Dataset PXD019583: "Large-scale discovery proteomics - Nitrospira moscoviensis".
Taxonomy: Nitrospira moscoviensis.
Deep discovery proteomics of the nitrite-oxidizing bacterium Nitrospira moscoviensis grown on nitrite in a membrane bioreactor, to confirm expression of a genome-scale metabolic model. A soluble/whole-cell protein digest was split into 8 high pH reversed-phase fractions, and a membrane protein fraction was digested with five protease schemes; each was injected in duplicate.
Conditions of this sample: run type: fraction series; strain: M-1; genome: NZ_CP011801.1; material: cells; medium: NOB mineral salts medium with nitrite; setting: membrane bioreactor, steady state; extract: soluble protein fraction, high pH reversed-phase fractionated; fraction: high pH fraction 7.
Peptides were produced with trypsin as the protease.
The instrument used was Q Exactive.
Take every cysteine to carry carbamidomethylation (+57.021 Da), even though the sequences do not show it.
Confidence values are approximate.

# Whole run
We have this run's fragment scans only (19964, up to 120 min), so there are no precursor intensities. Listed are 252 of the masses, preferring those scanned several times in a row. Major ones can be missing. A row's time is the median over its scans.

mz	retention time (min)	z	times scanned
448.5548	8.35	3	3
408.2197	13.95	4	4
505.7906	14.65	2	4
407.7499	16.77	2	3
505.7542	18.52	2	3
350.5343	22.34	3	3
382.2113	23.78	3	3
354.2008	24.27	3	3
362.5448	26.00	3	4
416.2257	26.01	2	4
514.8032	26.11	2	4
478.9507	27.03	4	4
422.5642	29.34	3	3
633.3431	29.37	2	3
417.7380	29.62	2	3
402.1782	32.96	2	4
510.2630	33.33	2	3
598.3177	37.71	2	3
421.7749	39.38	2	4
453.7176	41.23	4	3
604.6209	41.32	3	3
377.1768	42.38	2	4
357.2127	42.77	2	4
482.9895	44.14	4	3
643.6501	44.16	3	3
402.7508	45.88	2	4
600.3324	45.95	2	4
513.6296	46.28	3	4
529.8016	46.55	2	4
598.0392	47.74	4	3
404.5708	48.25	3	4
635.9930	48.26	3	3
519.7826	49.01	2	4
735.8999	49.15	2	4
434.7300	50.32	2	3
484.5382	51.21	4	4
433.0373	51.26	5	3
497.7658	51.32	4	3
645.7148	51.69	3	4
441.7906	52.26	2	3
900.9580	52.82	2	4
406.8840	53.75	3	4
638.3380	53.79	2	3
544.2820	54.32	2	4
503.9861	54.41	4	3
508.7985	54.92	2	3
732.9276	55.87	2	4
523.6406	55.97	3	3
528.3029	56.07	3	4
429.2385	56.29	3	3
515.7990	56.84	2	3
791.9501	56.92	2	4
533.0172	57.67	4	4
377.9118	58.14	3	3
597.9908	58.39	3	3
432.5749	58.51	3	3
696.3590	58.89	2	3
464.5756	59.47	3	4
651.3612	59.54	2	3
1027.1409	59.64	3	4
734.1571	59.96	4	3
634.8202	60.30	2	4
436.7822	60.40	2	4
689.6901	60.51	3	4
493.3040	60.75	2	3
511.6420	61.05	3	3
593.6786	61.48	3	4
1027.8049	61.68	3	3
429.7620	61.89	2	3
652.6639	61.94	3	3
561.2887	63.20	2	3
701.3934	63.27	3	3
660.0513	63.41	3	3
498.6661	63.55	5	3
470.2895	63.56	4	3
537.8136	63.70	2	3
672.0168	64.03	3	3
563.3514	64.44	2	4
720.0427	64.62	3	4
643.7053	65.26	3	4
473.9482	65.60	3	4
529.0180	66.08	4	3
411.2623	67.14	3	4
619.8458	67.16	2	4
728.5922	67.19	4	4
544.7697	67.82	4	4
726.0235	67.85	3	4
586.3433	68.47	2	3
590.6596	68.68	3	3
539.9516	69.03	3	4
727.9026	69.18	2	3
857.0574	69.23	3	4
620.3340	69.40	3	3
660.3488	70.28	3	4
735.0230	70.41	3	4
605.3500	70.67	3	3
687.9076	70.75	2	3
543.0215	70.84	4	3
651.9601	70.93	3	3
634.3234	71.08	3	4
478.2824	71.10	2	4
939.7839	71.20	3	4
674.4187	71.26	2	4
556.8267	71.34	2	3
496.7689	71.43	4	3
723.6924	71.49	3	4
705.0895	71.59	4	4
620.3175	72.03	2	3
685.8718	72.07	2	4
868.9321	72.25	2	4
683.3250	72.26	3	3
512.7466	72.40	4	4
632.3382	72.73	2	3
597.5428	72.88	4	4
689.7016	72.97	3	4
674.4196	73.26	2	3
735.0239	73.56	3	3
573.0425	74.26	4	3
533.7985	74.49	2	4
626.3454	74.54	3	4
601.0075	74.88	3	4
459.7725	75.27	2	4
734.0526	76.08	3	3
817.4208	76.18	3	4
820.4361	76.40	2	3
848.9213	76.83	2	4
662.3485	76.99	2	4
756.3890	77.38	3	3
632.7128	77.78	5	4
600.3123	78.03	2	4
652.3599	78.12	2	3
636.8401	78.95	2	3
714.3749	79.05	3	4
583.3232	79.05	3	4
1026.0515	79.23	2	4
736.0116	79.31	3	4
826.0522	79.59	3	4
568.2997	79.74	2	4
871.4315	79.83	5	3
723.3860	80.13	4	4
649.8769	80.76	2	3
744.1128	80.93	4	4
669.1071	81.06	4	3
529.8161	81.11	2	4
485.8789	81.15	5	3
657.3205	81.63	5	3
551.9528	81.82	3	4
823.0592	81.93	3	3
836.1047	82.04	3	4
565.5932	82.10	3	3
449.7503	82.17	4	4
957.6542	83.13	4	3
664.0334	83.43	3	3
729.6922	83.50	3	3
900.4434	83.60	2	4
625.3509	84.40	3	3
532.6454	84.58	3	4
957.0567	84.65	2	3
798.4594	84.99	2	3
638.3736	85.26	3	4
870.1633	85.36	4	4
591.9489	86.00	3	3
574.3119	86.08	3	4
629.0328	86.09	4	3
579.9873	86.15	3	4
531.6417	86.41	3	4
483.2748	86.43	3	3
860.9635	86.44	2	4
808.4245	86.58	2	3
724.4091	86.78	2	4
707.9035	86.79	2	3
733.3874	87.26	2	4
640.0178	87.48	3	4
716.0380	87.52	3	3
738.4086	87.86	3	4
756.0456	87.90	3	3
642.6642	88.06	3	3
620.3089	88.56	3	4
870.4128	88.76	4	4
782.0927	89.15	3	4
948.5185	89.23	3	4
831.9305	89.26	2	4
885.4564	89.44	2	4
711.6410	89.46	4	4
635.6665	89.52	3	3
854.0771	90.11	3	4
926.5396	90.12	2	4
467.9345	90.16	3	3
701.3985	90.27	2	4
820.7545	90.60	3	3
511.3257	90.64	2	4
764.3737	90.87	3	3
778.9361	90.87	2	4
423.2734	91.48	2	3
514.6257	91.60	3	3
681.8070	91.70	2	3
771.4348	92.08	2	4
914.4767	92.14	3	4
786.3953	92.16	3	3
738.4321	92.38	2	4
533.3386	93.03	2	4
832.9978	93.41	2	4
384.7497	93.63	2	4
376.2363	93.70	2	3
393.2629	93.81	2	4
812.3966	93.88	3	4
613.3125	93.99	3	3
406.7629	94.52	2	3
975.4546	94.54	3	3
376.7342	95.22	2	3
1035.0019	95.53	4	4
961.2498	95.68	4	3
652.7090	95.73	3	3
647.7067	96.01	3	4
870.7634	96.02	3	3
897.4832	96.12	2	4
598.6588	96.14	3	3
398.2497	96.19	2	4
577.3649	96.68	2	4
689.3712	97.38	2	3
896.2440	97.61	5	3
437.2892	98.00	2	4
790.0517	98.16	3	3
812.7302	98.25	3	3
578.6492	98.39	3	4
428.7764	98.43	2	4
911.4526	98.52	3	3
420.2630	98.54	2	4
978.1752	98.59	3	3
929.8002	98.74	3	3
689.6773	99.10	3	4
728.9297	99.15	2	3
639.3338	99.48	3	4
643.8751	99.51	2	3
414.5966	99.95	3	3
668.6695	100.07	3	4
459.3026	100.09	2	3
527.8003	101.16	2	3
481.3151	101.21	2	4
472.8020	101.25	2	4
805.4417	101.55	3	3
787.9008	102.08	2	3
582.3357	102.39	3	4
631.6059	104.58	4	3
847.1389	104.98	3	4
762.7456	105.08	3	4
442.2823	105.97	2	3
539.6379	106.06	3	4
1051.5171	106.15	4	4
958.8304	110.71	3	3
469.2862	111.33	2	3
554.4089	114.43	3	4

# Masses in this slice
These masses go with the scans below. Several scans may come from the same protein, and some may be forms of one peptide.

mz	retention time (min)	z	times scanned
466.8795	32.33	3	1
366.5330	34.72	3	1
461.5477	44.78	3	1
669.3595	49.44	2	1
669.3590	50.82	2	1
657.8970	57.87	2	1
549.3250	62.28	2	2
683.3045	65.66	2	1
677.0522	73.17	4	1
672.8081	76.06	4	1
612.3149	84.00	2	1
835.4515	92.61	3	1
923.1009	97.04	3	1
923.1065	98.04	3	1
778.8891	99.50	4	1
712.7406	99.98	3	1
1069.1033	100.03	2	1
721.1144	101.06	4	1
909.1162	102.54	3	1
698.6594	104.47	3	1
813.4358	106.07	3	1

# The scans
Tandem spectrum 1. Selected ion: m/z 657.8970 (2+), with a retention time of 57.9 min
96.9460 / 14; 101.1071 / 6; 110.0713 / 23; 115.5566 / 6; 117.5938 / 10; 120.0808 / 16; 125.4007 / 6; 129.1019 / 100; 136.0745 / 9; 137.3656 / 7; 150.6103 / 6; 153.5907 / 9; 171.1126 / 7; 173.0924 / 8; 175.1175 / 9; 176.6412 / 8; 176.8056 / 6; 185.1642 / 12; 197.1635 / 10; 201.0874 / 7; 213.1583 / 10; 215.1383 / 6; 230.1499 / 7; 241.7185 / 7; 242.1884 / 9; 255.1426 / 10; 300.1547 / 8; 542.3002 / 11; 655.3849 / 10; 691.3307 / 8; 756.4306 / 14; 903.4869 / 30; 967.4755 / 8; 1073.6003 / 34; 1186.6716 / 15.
Annotation: {"y1 +R": 175.1175, "y6": 542.3002, "y7 +I": 655.3849, "y8 +T": 756.4306, "y9 +F": 903.4869, "y11 +GI": 1073.6003, "y12 +L": 1186.6716, "y2-17": 255.1426, "a1": 101.1071, "immonium F": 120.0808}
Top hit: KLGIFTIGGGVPR
Posterior probability: 99%

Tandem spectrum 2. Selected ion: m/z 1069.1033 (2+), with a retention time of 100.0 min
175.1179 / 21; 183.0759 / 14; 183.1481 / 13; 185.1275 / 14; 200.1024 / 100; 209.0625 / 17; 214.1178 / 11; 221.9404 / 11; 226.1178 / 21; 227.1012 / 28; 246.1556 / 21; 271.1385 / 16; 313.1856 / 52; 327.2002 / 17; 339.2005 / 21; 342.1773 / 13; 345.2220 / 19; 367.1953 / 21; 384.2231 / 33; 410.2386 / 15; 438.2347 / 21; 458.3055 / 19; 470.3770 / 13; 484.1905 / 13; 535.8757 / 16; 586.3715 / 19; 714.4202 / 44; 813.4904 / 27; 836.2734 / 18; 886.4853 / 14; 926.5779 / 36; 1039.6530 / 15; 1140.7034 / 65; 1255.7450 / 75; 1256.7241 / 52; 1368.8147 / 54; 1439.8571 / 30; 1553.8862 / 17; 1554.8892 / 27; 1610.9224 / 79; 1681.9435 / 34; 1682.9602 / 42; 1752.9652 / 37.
Annotation: {"y1 +R": 175.1179, "y2 +A": 246.1556, "y3 +V": 345.2220, "y4 +I": 458.3055, "y5 +Q": 586.3715, "y6 +Q": 714.4202, "y7 +V": 813.4904, "y8 +L": 926.5779, "y9 +L": 1039.6530, "y10 +T": 1140.7034, "y11 +D": 1255.7450, "y12 +L": 1368.8147, "y13 +A": 1439.8571, "y14 +N": 1553.8862, "y15 +G": 1610.9224, "y16 +A": 1681.9435, "y17 +A": 1752.9652, "b2 +AQ": 200.1024, "b3 +L": 313.1856, "b4 +A": 384.2231, "b2-17": 183.0759, "b4-17": 367.1953, "b5-17": 438.2347, "int LA": 185.1275, "int AAA": 214.1178, "int AAAG": 271.1385, "int LAAA": 327.2002, "y14 M+1": 1554.8892, "y16 M+1": 1682.9602}
Top hit: AQLAAAGNALDTLLVQQIVAR as its M+1 isotope
Posterior probability: 99%

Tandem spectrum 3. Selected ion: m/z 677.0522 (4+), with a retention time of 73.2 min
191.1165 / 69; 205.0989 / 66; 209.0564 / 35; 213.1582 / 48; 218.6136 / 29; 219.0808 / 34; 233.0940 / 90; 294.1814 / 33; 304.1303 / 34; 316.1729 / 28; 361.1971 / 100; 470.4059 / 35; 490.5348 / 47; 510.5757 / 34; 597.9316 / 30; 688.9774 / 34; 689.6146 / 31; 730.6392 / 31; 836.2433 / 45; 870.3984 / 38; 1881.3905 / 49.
Annotation: {"y2 +WR": 361.1971, "y4^3+ +HD": 205.0989, "b2 +TM": 233.0940, "b3 +A": 304.1303}
Top hit: TMALM[Oxidation]GQ[Deamidated]MAMTGHTAITAAGEHDWR
Posterior probability: 15%
Close rivals: TMALM[Oxidation]GQMAMTGHTAITAAGEHDWR as its M+1 isotope, probability 15%; TMALMGQMAM[Oxidation]TGHTAITAAGEHDWR as its M+1 isotope, probability 15%; TMALMGQM[Oxidation]AMTGHTAITAAGEHDWR as its M+1 isotope, probability 15%

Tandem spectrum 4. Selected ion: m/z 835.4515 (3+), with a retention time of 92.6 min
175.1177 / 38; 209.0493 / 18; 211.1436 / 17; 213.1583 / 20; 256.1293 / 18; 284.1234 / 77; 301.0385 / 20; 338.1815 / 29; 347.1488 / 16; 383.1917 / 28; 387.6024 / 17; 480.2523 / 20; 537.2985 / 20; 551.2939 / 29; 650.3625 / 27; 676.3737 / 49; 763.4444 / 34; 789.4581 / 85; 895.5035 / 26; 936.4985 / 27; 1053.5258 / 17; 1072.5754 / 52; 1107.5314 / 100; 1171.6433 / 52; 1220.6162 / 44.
Annotation: {"y1 +R": 175.1177, "y4 +FTG": 480.2523, "y5 +A": 551.2939, "y6 +V": 650.3625, "y7 +I": 763.4444, "y11": 1107.5314, "y12 +L": 1220.6162, "b3 +SLH": 338.1815, "b7": 676.3737, "b8 +I": 789.4581, "b11 +PGE": 1072.5754, "b12 +V": 1171.6433, "int IP": 211.1436, "int VI": 213.1583, "int PGE": 284.1234, "int PGEV": 383.1917}
Top hit: SLHPAAVIPGEVILGDGDIVAFTGR
Posterior probability: 99%

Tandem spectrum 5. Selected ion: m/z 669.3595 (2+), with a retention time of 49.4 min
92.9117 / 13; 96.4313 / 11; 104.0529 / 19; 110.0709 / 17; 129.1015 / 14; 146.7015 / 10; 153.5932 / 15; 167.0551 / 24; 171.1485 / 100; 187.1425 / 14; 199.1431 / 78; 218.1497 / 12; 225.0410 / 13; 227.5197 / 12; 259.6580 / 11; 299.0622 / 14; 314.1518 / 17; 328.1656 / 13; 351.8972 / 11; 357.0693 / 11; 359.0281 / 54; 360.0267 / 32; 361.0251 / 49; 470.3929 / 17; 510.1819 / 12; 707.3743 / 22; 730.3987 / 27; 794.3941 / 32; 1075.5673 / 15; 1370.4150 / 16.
Annotation: {"y2 +AK": 218.1497, "y7": 707.3743, "y8 +S": 794.3941, "b2 +VV": 199.1431, "y1-18": 129.1015, "a2": 171.1485, "immonium M": 104.0529}
Top hit: VVMTLSGAM[Oxidation]TIAK
Posterior probability: 90%

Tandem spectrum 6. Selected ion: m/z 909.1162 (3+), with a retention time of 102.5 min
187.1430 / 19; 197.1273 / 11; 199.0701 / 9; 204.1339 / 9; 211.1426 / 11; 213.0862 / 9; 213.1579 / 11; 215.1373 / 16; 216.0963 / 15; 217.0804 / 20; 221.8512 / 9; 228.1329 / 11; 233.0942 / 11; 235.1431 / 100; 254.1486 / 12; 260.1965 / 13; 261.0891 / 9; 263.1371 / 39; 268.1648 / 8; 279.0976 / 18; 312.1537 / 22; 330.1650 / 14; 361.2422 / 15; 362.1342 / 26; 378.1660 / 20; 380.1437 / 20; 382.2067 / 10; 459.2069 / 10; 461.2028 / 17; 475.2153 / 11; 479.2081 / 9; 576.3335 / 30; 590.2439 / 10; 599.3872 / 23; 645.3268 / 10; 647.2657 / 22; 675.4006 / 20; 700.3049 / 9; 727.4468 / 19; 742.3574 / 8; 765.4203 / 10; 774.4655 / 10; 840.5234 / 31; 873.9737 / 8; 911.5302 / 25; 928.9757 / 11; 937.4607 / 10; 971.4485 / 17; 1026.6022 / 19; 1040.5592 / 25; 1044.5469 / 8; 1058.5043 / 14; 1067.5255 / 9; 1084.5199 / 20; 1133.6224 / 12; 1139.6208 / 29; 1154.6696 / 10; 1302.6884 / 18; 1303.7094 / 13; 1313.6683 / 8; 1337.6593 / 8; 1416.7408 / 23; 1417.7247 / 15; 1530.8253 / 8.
Annotation: {"y2 +LK": 260.1965, "y3 +T": 361.2422, "y5 +SQ": 576.3335, "y6 +V": 675.4006, "y7 +V": 774.4655, "y8 +H": 911.5302, "y9 +E": 1040.5592, "y10 +V": 1139.6208, "y11 +Y": 1302.6884, "y12 +N": 1416.7408, "y13^2+ +L": 765.4203, "y18^2+": 1067.5255, "b2 +VY": 263.1371, "b3 +D": 378.1660, "b4 +T": 479.2081, "y16-17^2+": 928.9757, "y18-18^2+": 1058.5043, "b4-18": 461.2028, "a2": 235.1431, "int TL-28": 187.1430, "int TL-18": 197.1273, "int DT-18": 199.0701, "int TL": 215.1373, "int TN": 216.0963, "int DT": 217.0804, "int NL": 228.1329, "int EM-28": 233.0942, "int EM": 261.0891, "int YD": 279.0976, "int DTL-18": 312.1537, "int DTL": 330.1650, "int MET": 362.1342, "int YDT": 380.1437, "int DTLE": 459.2069}
Top hit: VYDTLEMETNLNYVEHVVSQTLK
Posterior probability: 99%

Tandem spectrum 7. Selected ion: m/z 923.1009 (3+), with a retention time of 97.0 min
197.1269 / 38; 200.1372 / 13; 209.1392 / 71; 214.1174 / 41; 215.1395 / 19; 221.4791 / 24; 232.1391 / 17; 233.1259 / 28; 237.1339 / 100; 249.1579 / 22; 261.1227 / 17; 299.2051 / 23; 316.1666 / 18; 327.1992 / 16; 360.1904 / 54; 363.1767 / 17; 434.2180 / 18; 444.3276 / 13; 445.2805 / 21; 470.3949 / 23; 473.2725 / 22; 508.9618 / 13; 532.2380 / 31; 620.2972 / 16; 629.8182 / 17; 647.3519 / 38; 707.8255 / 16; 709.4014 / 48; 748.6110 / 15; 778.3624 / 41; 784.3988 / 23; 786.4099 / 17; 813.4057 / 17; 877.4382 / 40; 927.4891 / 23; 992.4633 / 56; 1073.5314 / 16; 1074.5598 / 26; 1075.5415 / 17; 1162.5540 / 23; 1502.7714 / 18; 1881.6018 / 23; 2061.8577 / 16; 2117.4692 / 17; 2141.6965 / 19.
Annotation: {"y2 +GR": 232.1391, "y3 +M": 363.1767, "y4 +A": 434.2180, "y5 +W": 620.2972, "y7 +GT": 778.3624, "y8 +V": 877.4382, "y9 +D": 992.4633, "y11 +GL": 1162.5540, "b2 +HV": 237.1339, "b6": 709.4014, "a2": 209.1392, "int PAF": 316.1666, "int PVY": 360.1904, "int PVYI": 473.2725, "int PAFTD": 532.2380}
Top hit: HVPVYIPAFTDSEM[Oxidation]GLDVGTWAMGR as its M+2 isotope
Posterior probability: 90%

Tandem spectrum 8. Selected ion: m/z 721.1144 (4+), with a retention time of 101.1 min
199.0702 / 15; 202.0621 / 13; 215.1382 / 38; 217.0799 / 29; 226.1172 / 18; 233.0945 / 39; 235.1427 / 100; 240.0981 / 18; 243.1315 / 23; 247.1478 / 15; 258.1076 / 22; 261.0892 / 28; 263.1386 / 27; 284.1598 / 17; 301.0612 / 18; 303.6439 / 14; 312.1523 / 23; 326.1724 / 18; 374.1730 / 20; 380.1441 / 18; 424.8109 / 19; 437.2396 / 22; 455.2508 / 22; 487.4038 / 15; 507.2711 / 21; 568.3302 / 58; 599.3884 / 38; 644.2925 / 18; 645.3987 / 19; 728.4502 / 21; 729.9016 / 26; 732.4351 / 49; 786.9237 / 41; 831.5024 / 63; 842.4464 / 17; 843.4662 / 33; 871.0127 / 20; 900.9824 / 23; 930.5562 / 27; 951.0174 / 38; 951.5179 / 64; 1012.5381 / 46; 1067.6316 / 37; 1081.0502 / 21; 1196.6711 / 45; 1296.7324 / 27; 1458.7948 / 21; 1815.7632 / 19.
Relative to scan 6, the neutral mass is about 156.10 Da heavier. The peaks in common include that scan's b2. Moved by the same mass: scan 6's y5 to 732.4351 (y6 here), y6 to 831.5024 (y7 here), y7 to 930.5562 (y8 here), y8 to 1067.6316 (y9 here), y9 to 1196.6711 (y10 here).
Annotation: {"y5": 645.3987, "y6 +S": 732.4351, "y7 +V": 831.5024, "y8 +V": 930.5562, "y9 +H": 1067.6316, "y10 +E": 1196.6711, "y12 +YV": 1458.7948, "y12^2+": 729.9016, "y13^2+ +N": 786.9237, "y14^2+ +L": 843.4662, "y16^2+ +TN": 951.0174, "y18^2+ +ME": 1081.0502, "b2 +VY": 263.1386, "a2": 235.1427, "int LEM": 374.1730, "int YDT": 380.1441, "y16^2+ M+1": 951.5179}
Top hit: VYDTLEMETNLNYVEHVVSQTLKR
Posterior probability: 99%

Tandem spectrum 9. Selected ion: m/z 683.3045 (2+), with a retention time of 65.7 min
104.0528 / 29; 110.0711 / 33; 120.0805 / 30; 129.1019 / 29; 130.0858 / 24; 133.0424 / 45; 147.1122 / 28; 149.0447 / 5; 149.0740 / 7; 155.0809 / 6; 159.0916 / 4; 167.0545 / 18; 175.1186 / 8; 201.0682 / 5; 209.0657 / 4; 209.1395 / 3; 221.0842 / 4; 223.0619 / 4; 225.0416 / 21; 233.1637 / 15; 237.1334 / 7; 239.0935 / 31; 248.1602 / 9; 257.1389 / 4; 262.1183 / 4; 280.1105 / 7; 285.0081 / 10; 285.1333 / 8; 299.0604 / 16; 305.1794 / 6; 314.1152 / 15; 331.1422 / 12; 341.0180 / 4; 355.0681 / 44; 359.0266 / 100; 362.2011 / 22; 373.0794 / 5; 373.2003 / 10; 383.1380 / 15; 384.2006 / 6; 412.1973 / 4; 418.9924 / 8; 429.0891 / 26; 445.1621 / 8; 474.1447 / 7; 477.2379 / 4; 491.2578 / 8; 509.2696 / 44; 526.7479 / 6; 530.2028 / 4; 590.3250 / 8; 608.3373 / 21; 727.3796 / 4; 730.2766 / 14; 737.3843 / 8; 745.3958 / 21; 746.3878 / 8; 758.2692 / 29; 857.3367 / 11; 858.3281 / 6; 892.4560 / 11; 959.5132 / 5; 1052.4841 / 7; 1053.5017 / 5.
Annotation: {"y1 +K": 147.1122, "y2 +T": 248.1602, "y3 +G": 305.1794, "y4 +G": 362.2011, "y5 +F": 509.2696, "y6 +V": 608.3373, "y7 +H": 745.3958, "y7^2+": 373.2003, "y8 +F": 892.4560, "y9 +C": 1052.4841, "y9^2+": 526.7479, "b3 +[Gln->pyro-Glu]-QAM": 314.1152, "b4 +C": 474.1447, "b6 +FH": 758.2692, "b7 +V": 857.3367, "y1-18": 129.1019, "y1-17": 130.0858, "y5-18": 491.2578, "y6-18": 590.3250, "y7-18": 727.3796, "a2": 155.0809, "a6": 730.2766, "int HV-28": 209.1395, "int HV": 237.1334, "int FH-28": 257.1389, "int FGG": 262.1183, "int FH": 285.1333, "int FHV": 384.2006, "int CFH": 445.1621, "immonium M": 104.0528, "immonium H": 110.0711, "immonium F": 120.0805, "immonium C(cam)": 133.0424}
Top hit: [Gln->pyro-Glu]-QAMCFHVFGGTK
Posterior probability: 99%

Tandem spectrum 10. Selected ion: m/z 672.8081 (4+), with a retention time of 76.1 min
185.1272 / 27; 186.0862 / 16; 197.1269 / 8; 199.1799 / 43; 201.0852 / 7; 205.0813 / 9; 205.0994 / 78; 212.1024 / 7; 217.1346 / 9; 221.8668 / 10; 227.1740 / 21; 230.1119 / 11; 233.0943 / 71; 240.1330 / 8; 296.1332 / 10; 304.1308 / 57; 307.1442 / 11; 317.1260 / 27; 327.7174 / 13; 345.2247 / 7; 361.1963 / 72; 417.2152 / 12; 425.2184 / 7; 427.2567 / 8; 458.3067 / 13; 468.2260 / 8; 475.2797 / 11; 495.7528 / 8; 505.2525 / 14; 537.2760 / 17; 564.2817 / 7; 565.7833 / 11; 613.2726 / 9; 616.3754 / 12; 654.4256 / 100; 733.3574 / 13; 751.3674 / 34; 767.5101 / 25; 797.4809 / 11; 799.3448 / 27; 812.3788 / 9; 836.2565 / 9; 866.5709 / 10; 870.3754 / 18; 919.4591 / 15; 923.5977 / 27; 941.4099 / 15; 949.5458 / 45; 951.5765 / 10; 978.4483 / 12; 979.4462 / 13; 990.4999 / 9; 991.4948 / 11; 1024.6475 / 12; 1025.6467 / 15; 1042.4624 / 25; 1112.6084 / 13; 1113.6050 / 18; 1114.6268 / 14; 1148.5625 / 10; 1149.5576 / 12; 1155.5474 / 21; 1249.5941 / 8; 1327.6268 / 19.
Annotation: {"y2 +WR": 361.1963, "y4 +HD": 613.2726, "y4^2+": 307.1442, "y4^3+": 205.0994, "y6 +GE": 799.3448, "y7 +A": 870.3754, "y8 +A": 941.4099, "y9 +T": 1042.4624, "y10 +I": 1155.5474, "y12 +TA": 1327.6268, "y18^2+": 978.4483, "b2 +TM": 233.0943, "b3 +A": 304.1308, "b4 +L": 417.2152, "int TGH": 296.1332, "int MGQ": 317.1260}
Top hit: TMALMGQMAMTGHTAITAAGEHDWR
Posterior probability: 99%

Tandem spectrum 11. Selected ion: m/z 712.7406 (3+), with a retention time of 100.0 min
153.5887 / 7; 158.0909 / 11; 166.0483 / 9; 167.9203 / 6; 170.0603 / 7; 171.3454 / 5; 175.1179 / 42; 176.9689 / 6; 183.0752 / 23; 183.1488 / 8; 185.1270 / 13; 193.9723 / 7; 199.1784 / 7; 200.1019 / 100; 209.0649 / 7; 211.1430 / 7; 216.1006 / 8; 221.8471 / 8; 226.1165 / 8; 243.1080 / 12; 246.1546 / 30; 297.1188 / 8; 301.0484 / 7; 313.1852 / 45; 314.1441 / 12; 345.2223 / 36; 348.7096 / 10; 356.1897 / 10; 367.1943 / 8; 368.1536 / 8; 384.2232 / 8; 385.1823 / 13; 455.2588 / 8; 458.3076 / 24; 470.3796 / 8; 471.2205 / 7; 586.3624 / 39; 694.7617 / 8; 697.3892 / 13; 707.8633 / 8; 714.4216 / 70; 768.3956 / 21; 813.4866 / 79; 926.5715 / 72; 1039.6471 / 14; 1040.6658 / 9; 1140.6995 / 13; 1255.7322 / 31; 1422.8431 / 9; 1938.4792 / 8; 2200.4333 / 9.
Annotation: {"y1 +R": 175.1179, "y2 +A": 246.1546, "y3 +V": 345.2223, "y4 +I": 458.3076, "y5 +Q": 586.3624, "y6 +Q": 714.4216, "y7 +V": 813.4866, "y8 +L": 926.5715, "y9 +L": 1039.6471, "y10 +T": 1140.6995, "y11 +D": 1255.7322, "b2 +AQ": 200.1019, "b3 +L": 313.1852, "b4 +A": 384.2232, "b5 +A": 455.2588, "b9": 768.3956, "y1-17": 158.0909, "y6-17": 697.3892, "b2-17": 183.0752, "b4-17": 367.1943, "int LA": 185.1270, "int AGN": 243.1080, "int AAGN": 314.1441, "int VQQ": 356.1897}
Top hit: AQLAAAGNALDTLLVQQIVAR
Posterior probability: 99%

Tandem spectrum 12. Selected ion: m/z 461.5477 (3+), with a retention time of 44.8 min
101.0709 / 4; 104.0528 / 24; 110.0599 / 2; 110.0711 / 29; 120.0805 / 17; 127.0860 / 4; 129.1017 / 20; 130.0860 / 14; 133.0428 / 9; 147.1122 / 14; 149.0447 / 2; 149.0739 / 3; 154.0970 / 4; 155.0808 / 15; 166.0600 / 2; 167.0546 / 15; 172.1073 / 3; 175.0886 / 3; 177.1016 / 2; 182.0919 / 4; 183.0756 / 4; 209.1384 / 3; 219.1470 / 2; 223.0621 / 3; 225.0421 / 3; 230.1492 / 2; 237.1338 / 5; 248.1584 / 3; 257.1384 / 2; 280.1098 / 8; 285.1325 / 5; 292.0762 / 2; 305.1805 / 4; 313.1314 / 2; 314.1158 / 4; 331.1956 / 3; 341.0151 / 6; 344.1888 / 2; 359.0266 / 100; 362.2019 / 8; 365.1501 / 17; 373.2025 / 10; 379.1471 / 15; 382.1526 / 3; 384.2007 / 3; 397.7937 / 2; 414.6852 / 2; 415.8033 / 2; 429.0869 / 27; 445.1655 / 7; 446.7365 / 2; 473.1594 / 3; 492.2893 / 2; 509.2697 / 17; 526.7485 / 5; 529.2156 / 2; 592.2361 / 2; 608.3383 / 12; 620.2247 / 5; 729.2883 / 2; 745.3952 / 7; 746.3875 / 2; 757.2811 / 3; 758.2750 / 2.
Against scan 9, the neutral mass is about 17.03 Da heavier. The peaks in common include scan 9's y2, y3, y4, y5, y6, y7, y7^2+ and y9^2+.
Annotation: {"y1 +K": 147.1122, "y2 +T": 248.1584, "y3 +G": 305.1805, "y4 +G": 362.2019, "y5 +F": 509.2697, "y6 +V": 608.3383, "y7 +H": 745.3952, "y7^2+": 373.2025, "y8^2+ +F": 446.7365, "y9^2+ +C": 526.7485, "y1-18": 129.1017, "y1-17": 130.0860, "y2-18": 230.1492, "y4-18": 344.1888, "b2-18": 182.0919, "b2-17": 183.0756, "b3-18": 313.1314, "b3-17": 314.1158, "b4-18": 473.1594, "b5-18": 620.2247, "b6-18": 757.2811, "b6-17": 758.2750, "b6-18^2+": 379.1471, "a1": 101.0709, "a2": 172.1073, "int HV-28": 209.1384, "int HV": 237.1338, "int FH-28": 257.1384, "int FH": 285.1325, "int MC": 292.0762, "int FHV": 384.2007, "int CFH": 445.1655, "immonium M": 104.0528, "immonium H": 110.0711, "immonium F": 120.0805, "immonium C(cam)": 133.0428}
Top hit: QAMCFHVFGGTK
Posterior probability: 99%

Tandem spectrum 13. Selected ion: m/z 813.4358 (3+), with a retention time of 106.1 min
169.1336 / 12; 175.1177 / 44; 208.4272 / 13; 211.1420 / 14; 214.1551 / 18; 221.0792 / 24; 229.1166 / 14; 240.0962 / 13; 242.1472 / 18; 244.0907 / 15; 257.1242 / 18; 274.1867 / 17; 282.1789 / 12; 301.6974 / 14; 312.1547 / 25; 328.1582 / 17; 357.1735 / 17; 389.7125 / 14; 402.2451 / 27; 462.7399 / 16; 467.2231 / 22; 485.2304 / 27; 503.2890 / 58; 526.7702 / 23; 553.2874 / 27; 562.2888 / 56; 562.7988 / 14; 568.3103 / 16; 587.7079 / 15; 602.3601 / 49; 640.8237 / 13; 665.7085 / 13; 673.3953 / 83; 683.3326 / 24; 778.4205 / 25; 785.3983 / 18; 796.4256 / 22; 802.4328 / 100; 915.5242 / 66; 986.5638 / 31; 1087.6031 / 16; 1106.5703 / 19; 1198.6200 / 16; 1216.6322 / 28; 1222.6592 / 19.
Annotation: {"y1 +R": 175.1177, "y2 +V": 274.1867, "y3 +Q": 402.2451, "y4 +T": 503.2890, "y5 +V": 602.3601, "y6 +A": 673.3953, "y7 +E": 802.4328, "y8 +I": 915.5242, "y9 +A": 986.5638, "y10 +T": 1087.6031, "y11 +E": 1216.6322, "b2 +QL": 242.1472, "b3 +D": 357.1735, "b4 +Q": 485.2304, "b6 +PT": 683.3326, "b7 +I": 796.4256, "b11": 1222.6592, "y7-17": 785.3983, "y11-18": 1198.6200, "b4-18": 467.2231, "b7-18": 778.4205, "a2": 214.1551, "int LD": 229.1166, "int DQ": 244.0907, "int QQ": 257.1242, "int QQA": 328.1582}
Top hit: QLDQPTIQQAVETAIEAVTQVR
Posterior probability: 90%

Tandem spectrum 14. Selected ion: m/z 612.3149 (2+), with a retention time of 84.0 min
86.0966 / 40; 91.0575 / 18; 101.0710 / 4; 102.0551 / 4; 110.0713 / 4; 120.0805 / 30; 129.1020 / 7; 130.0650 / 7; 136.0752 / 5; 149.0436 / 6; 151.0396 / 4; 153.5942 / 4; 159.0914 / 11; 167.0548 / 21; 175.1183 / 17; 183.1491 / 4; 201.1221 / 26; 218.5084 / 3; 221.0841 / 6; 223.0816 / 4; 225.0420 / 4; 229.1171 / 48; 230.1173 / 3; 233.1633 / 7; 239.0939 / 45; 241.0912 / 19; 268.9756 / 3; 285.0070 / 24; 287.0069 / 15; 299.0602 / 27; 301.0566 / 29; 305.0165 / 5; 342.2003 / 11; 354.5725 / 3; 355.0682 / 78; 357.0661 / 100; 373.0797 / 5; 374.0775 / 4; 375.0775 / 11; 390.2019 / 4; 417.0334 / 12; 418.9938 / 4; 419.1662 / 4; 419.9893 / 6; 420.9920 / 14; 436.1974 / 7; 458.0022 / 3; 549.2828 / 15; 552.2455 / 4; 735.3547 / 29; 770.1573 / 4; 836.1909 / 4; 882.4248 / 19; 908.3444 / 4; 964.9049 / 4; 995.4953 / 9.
Annotation: {"y1 +R": 175.1183, "y3 +CT": 436.1974, "y4 +L": 549.2828, "y5 +W": 735.3547, "y6 +F": 882.4248, "y7 +L": 995.4953, "b2 +VE": 229.1171, "b3 +L": 342.2003, "y3-17": 419.1662, "a2": 201.1221, "int ELF": 390.2019, "immonium L/I": 86.0966, "immonium E": 102.0551, "immonium F": 120.0805, "immonium W": 159.0914}
Top hit: VELFWLCTR
Posterior probability: 99%

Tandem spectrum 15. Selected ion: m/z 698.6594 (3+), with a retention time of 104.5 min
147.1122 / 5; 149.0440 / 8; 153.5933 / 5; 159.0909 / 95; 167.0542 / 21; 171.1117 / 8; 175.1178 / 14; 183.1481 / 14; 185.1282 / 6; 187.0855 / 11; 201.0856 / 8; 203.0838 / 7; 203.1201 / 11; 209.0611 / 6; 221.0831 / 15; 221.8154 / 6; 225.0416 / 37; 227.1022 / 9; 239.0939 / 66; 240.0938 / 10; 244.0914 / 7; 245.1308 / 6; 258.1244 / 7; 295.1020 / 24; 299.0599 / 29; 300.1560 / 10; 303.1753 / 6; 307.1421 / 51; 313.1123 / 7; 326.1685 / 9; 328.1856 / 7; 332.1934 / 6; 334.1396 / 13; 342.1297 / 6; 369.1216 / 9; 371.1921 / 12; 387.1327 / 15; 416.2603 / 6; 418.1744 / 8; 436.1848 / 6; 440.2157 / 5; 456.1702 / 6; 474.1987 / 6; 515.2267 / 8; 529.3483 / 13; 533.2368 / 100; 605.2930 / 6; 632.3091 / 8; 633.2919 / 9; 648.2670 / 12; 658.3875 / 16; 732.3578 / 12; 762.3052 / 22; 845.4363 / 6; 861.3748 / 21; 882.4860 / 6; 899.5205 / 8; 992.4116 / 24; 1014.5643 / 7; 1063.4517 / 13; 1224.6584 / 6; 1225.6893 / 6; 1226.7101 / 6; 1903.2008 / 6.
Annotation: {"y1 +K": 147.1122, "y2 +C": 307.1421, "y3 +E": 436.1848, "y4 +P": 533.2368, "y5 +D": 648.2670, "y6 +N": 762.3052, "y7 +V": 861.3748, "y8 +M": 992.4116, "y9 +A": 1063.4517, "b2 +LG": 171.1117, "b3 +E": 300.1560, "b4 +A": 371.1921, "b6 +FD": 633.2919, "b7 +V": 732.3578, "b8 +L": 845.4363, "y3-18": 418.1744, "y4-18": 515.2267, "a6": 605.2930, "int EA": 201.0856, "int AM": 203.0838, "int PE": 227.1022, "int WA": 258.1244, "int DVL": 328.1856, "int AFD": 334.1396, "int DPE": 342.1297, "int PEC-18": 369.1216, "int PEC": 387.1327, "int NDPE": 456.1702, "immonium W": 159.0909}
Top hit: LGEAFDVLWAMVNDPECK
Posterior probability: 99%

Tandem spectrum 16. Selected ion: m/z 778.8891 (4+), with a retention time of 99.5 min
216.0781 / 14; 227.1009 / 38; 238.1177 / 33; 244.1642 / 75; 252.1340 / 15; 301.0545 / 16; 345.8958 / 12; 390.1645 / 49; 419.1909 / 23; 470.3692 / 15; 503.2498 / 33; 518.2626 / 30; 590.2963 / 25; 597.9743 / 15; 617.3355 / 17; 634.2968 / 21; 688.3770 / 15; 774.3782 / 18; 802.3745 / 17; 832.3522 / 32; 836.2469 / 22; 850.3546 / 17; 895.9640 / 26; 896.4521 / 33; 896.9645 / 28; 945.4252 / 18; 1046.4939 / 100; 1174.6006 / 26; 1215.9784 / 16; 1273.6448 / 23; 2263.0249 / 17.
Annotation: no ion series assigned
Top hit: none found

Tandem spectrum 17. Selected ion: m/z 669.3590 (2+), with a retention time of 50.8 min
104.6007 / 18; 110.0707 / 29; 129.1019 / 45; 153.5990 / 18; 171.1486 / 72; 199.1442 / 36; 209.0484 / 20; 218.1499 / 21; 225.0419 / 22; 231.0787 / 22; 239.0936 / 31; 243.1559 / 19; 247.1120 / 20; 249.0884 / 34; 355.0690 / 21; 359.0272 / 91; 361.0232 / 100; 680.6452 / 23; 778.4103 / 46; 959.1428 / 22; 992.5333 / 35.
Annotation: {"y2 +AK": 218.1499, "y8": 778.4103, "y10 +TL": 992.5333, "b2 +VV": 199.1442, "y1-18": 129.1019, "a2": 171.1486}
Top hit: VVM[Oxidation]TLSGAMTIAK
Posterior probability: 90%

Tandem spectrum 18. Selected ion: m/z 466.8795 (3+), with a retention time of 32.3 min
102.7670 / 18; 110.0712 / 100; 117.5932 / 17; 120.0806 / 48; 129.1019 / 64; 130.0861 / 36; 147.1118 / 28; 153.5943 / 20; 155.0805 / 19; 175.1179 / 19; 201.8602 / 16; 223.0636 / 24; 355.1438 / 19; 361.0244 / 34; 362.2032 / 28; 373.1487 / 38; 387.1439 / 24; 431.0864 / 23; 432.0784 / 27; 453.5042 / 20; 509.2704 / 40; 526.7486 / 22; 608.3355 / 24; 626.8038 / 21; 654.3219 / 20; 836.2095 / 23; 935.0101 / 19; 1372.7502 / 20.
Against scan 12, this peptide measures about 16.00 Da heavier. Recurring here: scan 12's y1, y4, y5, y6 and y9^2+.
Annotation: {"y1 +K": 147.1118, "y4 +GGT": 362.2032, "y5 +F": 509.2704, "y6 +V": 608.3355, "y9^2+ +CFH": 526.7486, "y1-18": 129.1019, "y1-17": 130.0861, "b6-18^2+": 387.1439, "immonium H": 110.0712, "immonium F": 120.0806}
Top hit: QAM[Oxidation]CFHVFGGTK
Posterior probability: 90%

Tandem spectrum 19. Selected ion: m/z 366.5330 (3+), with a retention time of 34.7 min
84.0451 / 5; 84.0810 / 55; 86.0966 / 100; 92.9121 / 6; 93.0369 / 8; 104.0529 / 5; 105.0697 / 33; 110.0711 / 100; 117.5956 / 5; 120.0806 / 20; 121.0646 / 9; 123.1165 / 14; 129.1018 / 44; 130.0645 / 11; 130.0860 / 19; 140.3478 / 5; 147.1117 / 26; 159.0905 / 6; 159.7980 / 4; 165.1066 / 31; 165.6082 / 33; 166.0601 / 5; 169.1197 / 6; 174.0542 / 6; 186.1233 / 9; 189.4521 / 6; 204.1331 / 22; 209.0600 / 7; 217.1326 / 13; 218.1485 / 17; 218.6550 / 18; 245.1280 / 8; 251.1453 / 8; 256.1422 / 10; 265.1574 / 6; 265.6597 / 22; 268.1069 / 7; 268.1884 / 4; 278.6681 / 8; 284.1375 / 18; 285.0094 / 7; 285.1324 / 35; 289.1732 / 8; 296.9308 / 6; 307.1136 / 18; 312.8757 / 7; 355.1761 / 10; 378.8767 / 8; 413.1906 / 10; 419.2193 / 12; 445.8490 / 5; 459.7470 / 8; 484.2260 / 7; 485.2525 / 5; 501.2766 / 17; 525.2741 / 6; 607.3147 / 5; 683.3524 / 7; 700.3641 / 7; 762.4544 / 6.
Annotation: {"y1 +K": 147.1117, "y2 +A": 218.1485, "y4 +PW": 501.2766, "y4^2+": 251.1453, "y6 +QA": 700.3641, "y7^2+ +H": 419.2193, "y1-18": 129.1018, "y1-17": 130.0860, "y6-17": 683.3524, "int APW": 355.1761, "int FHQ": 413.1906, "int FHQA": 484.2260, "immonium Q-17": 84.0451, "immonium K-17": 84.0810, "immonium L/I": 86.0966, "immonium H": 110.0711, "immonium F": 120.0806, "immonium W": 159.0905}
Top hit: LFHQAPWAK
Posterior probability: 99%

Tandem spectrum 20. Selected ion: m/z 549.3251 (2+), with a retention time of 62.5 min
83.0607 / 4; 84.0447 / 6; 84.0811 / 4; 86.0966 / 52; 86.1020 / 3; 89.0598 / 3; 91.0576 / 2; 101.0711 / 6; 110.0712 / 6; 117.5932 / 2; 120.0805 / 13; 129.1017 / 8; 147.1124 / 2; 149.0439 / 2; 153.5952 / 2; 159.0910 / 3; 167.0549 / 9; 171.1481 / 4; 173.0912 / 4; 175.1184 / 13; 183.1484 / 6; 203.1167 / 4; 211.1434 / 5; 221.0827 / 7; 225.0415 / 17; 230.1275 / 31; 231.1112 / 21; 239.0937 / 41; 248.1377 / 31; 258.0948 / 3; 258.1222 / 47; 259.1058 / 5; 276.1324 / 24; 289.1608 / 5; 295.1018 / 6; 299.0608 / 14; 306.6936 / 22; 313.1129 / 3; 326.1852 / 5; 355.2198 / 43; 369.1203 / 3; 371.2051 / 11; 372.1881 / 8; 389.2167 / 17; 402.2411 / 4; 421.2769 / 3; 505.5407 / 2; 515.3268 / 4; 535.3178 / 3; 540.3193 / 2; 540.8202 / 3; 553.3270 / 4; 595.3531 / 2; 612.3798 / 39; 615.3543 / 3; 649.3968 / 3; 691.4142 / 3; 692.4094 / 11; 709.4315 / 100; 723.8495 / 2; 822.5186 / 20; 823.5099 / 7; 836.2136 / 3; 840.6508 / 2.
Annotation: {"y1 +R": 175.1184, "y2 +N": 289.1608, "y3 +I": 402.2411, "y4 +L": 515.3268, "y5 +P": 612.3798, "y5^2+": 306.6936, "y6 +P": 709.4315, "y6^2+": 355.2198, "y7 +L": 822.5186, "b2 +QF": 276.1324, "b3 +L": 389.2167, "y5-17": 595.3531, "y6-17": 692.4094, "b2-18": 258.1222, "b2-17": 259.1058, "b3-18": 371.2051, "b3-17": 372.1881, "a1": 101.0711, "a2": 248.1377, "parent-18^2+": 540.3193, "int LP-28": 183.1484, "int LP": 211.1434, "int LPPL": 421.2769, "int PPLIN": 535.3178, "immonium Q-17": 84.0447, "immonium L/I": 86.0966, "immonium F": 120.0805, "parent-18^2+ M+1": 540.8202}
Top hit: QFLPPLINR
Posterior probability: 99%

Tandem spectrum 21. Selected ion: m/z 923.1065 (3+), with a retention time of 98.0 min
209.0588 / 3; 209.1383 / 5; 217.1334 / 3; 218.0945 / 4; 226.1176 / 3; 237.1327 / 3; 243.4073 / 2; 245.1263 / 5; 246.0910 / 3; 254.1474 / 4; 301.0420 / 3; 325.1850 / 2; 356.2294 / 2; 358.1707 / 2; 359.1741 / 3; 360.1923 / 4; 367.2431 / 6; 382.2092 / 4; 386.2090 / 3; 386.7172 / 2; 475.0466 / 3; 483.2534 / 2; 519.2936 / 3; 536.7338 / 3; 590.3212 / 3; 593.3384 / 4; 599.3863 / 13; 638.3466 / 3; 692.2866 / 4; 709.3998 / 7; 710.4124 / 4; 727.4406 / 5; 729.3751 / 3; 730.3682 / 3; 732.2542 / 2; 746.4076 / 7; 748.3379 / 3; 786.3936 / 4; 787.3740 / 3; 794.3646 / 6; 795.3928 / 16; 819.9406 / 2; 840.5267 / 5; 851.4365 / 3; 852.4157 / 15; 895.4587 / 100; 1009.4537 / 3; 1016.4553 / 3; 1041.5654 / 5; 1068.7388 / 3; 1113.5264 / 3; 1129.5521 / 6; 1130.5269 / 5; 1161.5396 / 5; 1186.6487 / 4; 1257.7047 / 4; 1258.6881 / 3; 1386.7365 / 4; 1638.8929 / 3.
Annotation: {"y7": 794.3646, "b2 +HV": 237.1327, "b4^2+ +PV": 217.1334, "b6 +YI": 709.3998, "y7-64": 730.3682, "y11-17": 1161.5396, "a2": 209.1383}
Top hit: HVPVYIPAFTDSEMGLDVGTWAM[Oxidation]GR as its M+2 isotope
Posterior probability: 35%

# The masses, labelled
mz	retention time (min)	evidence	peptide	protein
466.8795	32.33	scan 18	QAM[Oxidation]CFHVFGGTK	rplN
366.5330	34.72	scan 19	LFHQAPWAK	N-acetyltransferase, GCN5-related (A0A0K2G712)
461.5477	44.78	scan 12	QAMCFHVFGGTK	rplN
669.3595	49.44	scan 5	VVMTLSGAM[Oxidation]TIAK	Putative Deoxyhypusine synthase (A0A0K2GII3)
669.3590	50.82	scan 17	VVM[Oxidation]TLSGAMTIAK	Putative Deoxyhypusine synthase (A0A0K2GII3)
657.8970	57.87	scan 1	KLGIFTIGGGVPR	Putative Deoxyhypusine synthase (A0A0K2GII3)
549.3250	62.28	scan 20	QFLPPLINR	proA
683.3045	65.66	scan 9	[Gln->pyro-Glu]-QAMCFHVFGGTK	rplN
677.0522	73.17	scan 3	TMALM[Oxidation]GQ[Deamidated]MAMTGHTAITAAGEHDWR (only a guess)	proA, if the peptide is right
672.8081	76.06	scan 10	TMALMGQMAMTGHTAITAAGEHDWR	proA
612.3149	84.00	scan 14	VELFWLCTR	N-acetyltransferase, GCN5-related (A0A0K2G712)
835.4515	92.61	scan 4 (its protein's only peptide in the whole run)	SLHPAAVIPGEVILGDGDIVAFTGR	ureB (rests on one peptide)
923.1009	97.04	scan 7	HVPVYIPAFTDSEM[Oxidation]GLDVGTWAMGR as its M+2 isotope	Putative Deoxyhypusine synthase (A0A0K2GII3)
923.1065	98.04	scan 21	HVPVYIPAFTDSEMGLDVGTWAM[Oxidation]GR as its M+2 isotope (only a guess)	Putative Deoxyhypusine synthase (A0A0K2GII3), if the peptide is right
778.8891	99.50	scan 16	unknown	-
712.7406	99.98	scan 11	AQLAAAGNALDTLLVQQIVAR	proA
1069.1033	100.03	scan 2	AQLAAAGNALDTLLVQQIVAR as its M+1 isotope	proA
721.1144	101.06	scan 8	VYDTLEMETNLNYVEHVVSQTLKR	Putative Deoxyhypusine synthase (A0A0K2GII3)
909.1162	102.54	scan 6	VYDTLEMETNLNYVEHVVSQTLK	Putative Deoxyhypusine synthase (A0A0K2GII3)
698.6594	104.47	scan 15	LGEAFDVLWAMVNDPECK	Putative Deoxyhypusine synthase (A0A0K2GII3)
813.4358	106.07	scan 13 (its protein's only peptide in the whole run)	QLDQPTIQQAVETAIEAVTQVR	truA (rests on one peptide)

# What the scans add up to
- Scans 1, 5, 6, 7, 8, 15 and 17: 6 peptides of Putative Deoxyhypusine synthase (NITMOv2_4302, A0A0K2GII3). These scans cover residues 45-75, 131-154, 191-215 and 261-273 of its 368 residues. Scan 21 may belong here too.
- Scans 2, 10, 11 and 20: 3 peptides of Gamma-glutamyl phosphate reductase (proA, A0A0K2GAX5). These scans cover residues 262-291 and 306-330 of its 454 residues. Scan 3 may belong here too.
- Scans 14 and 19: 2 peptides of N-acetyltransferase, GCN5-related (NITMOv2_0305, A0A0K2G712). These scans cover residues 25-33 and 106-114 of its 143 residues.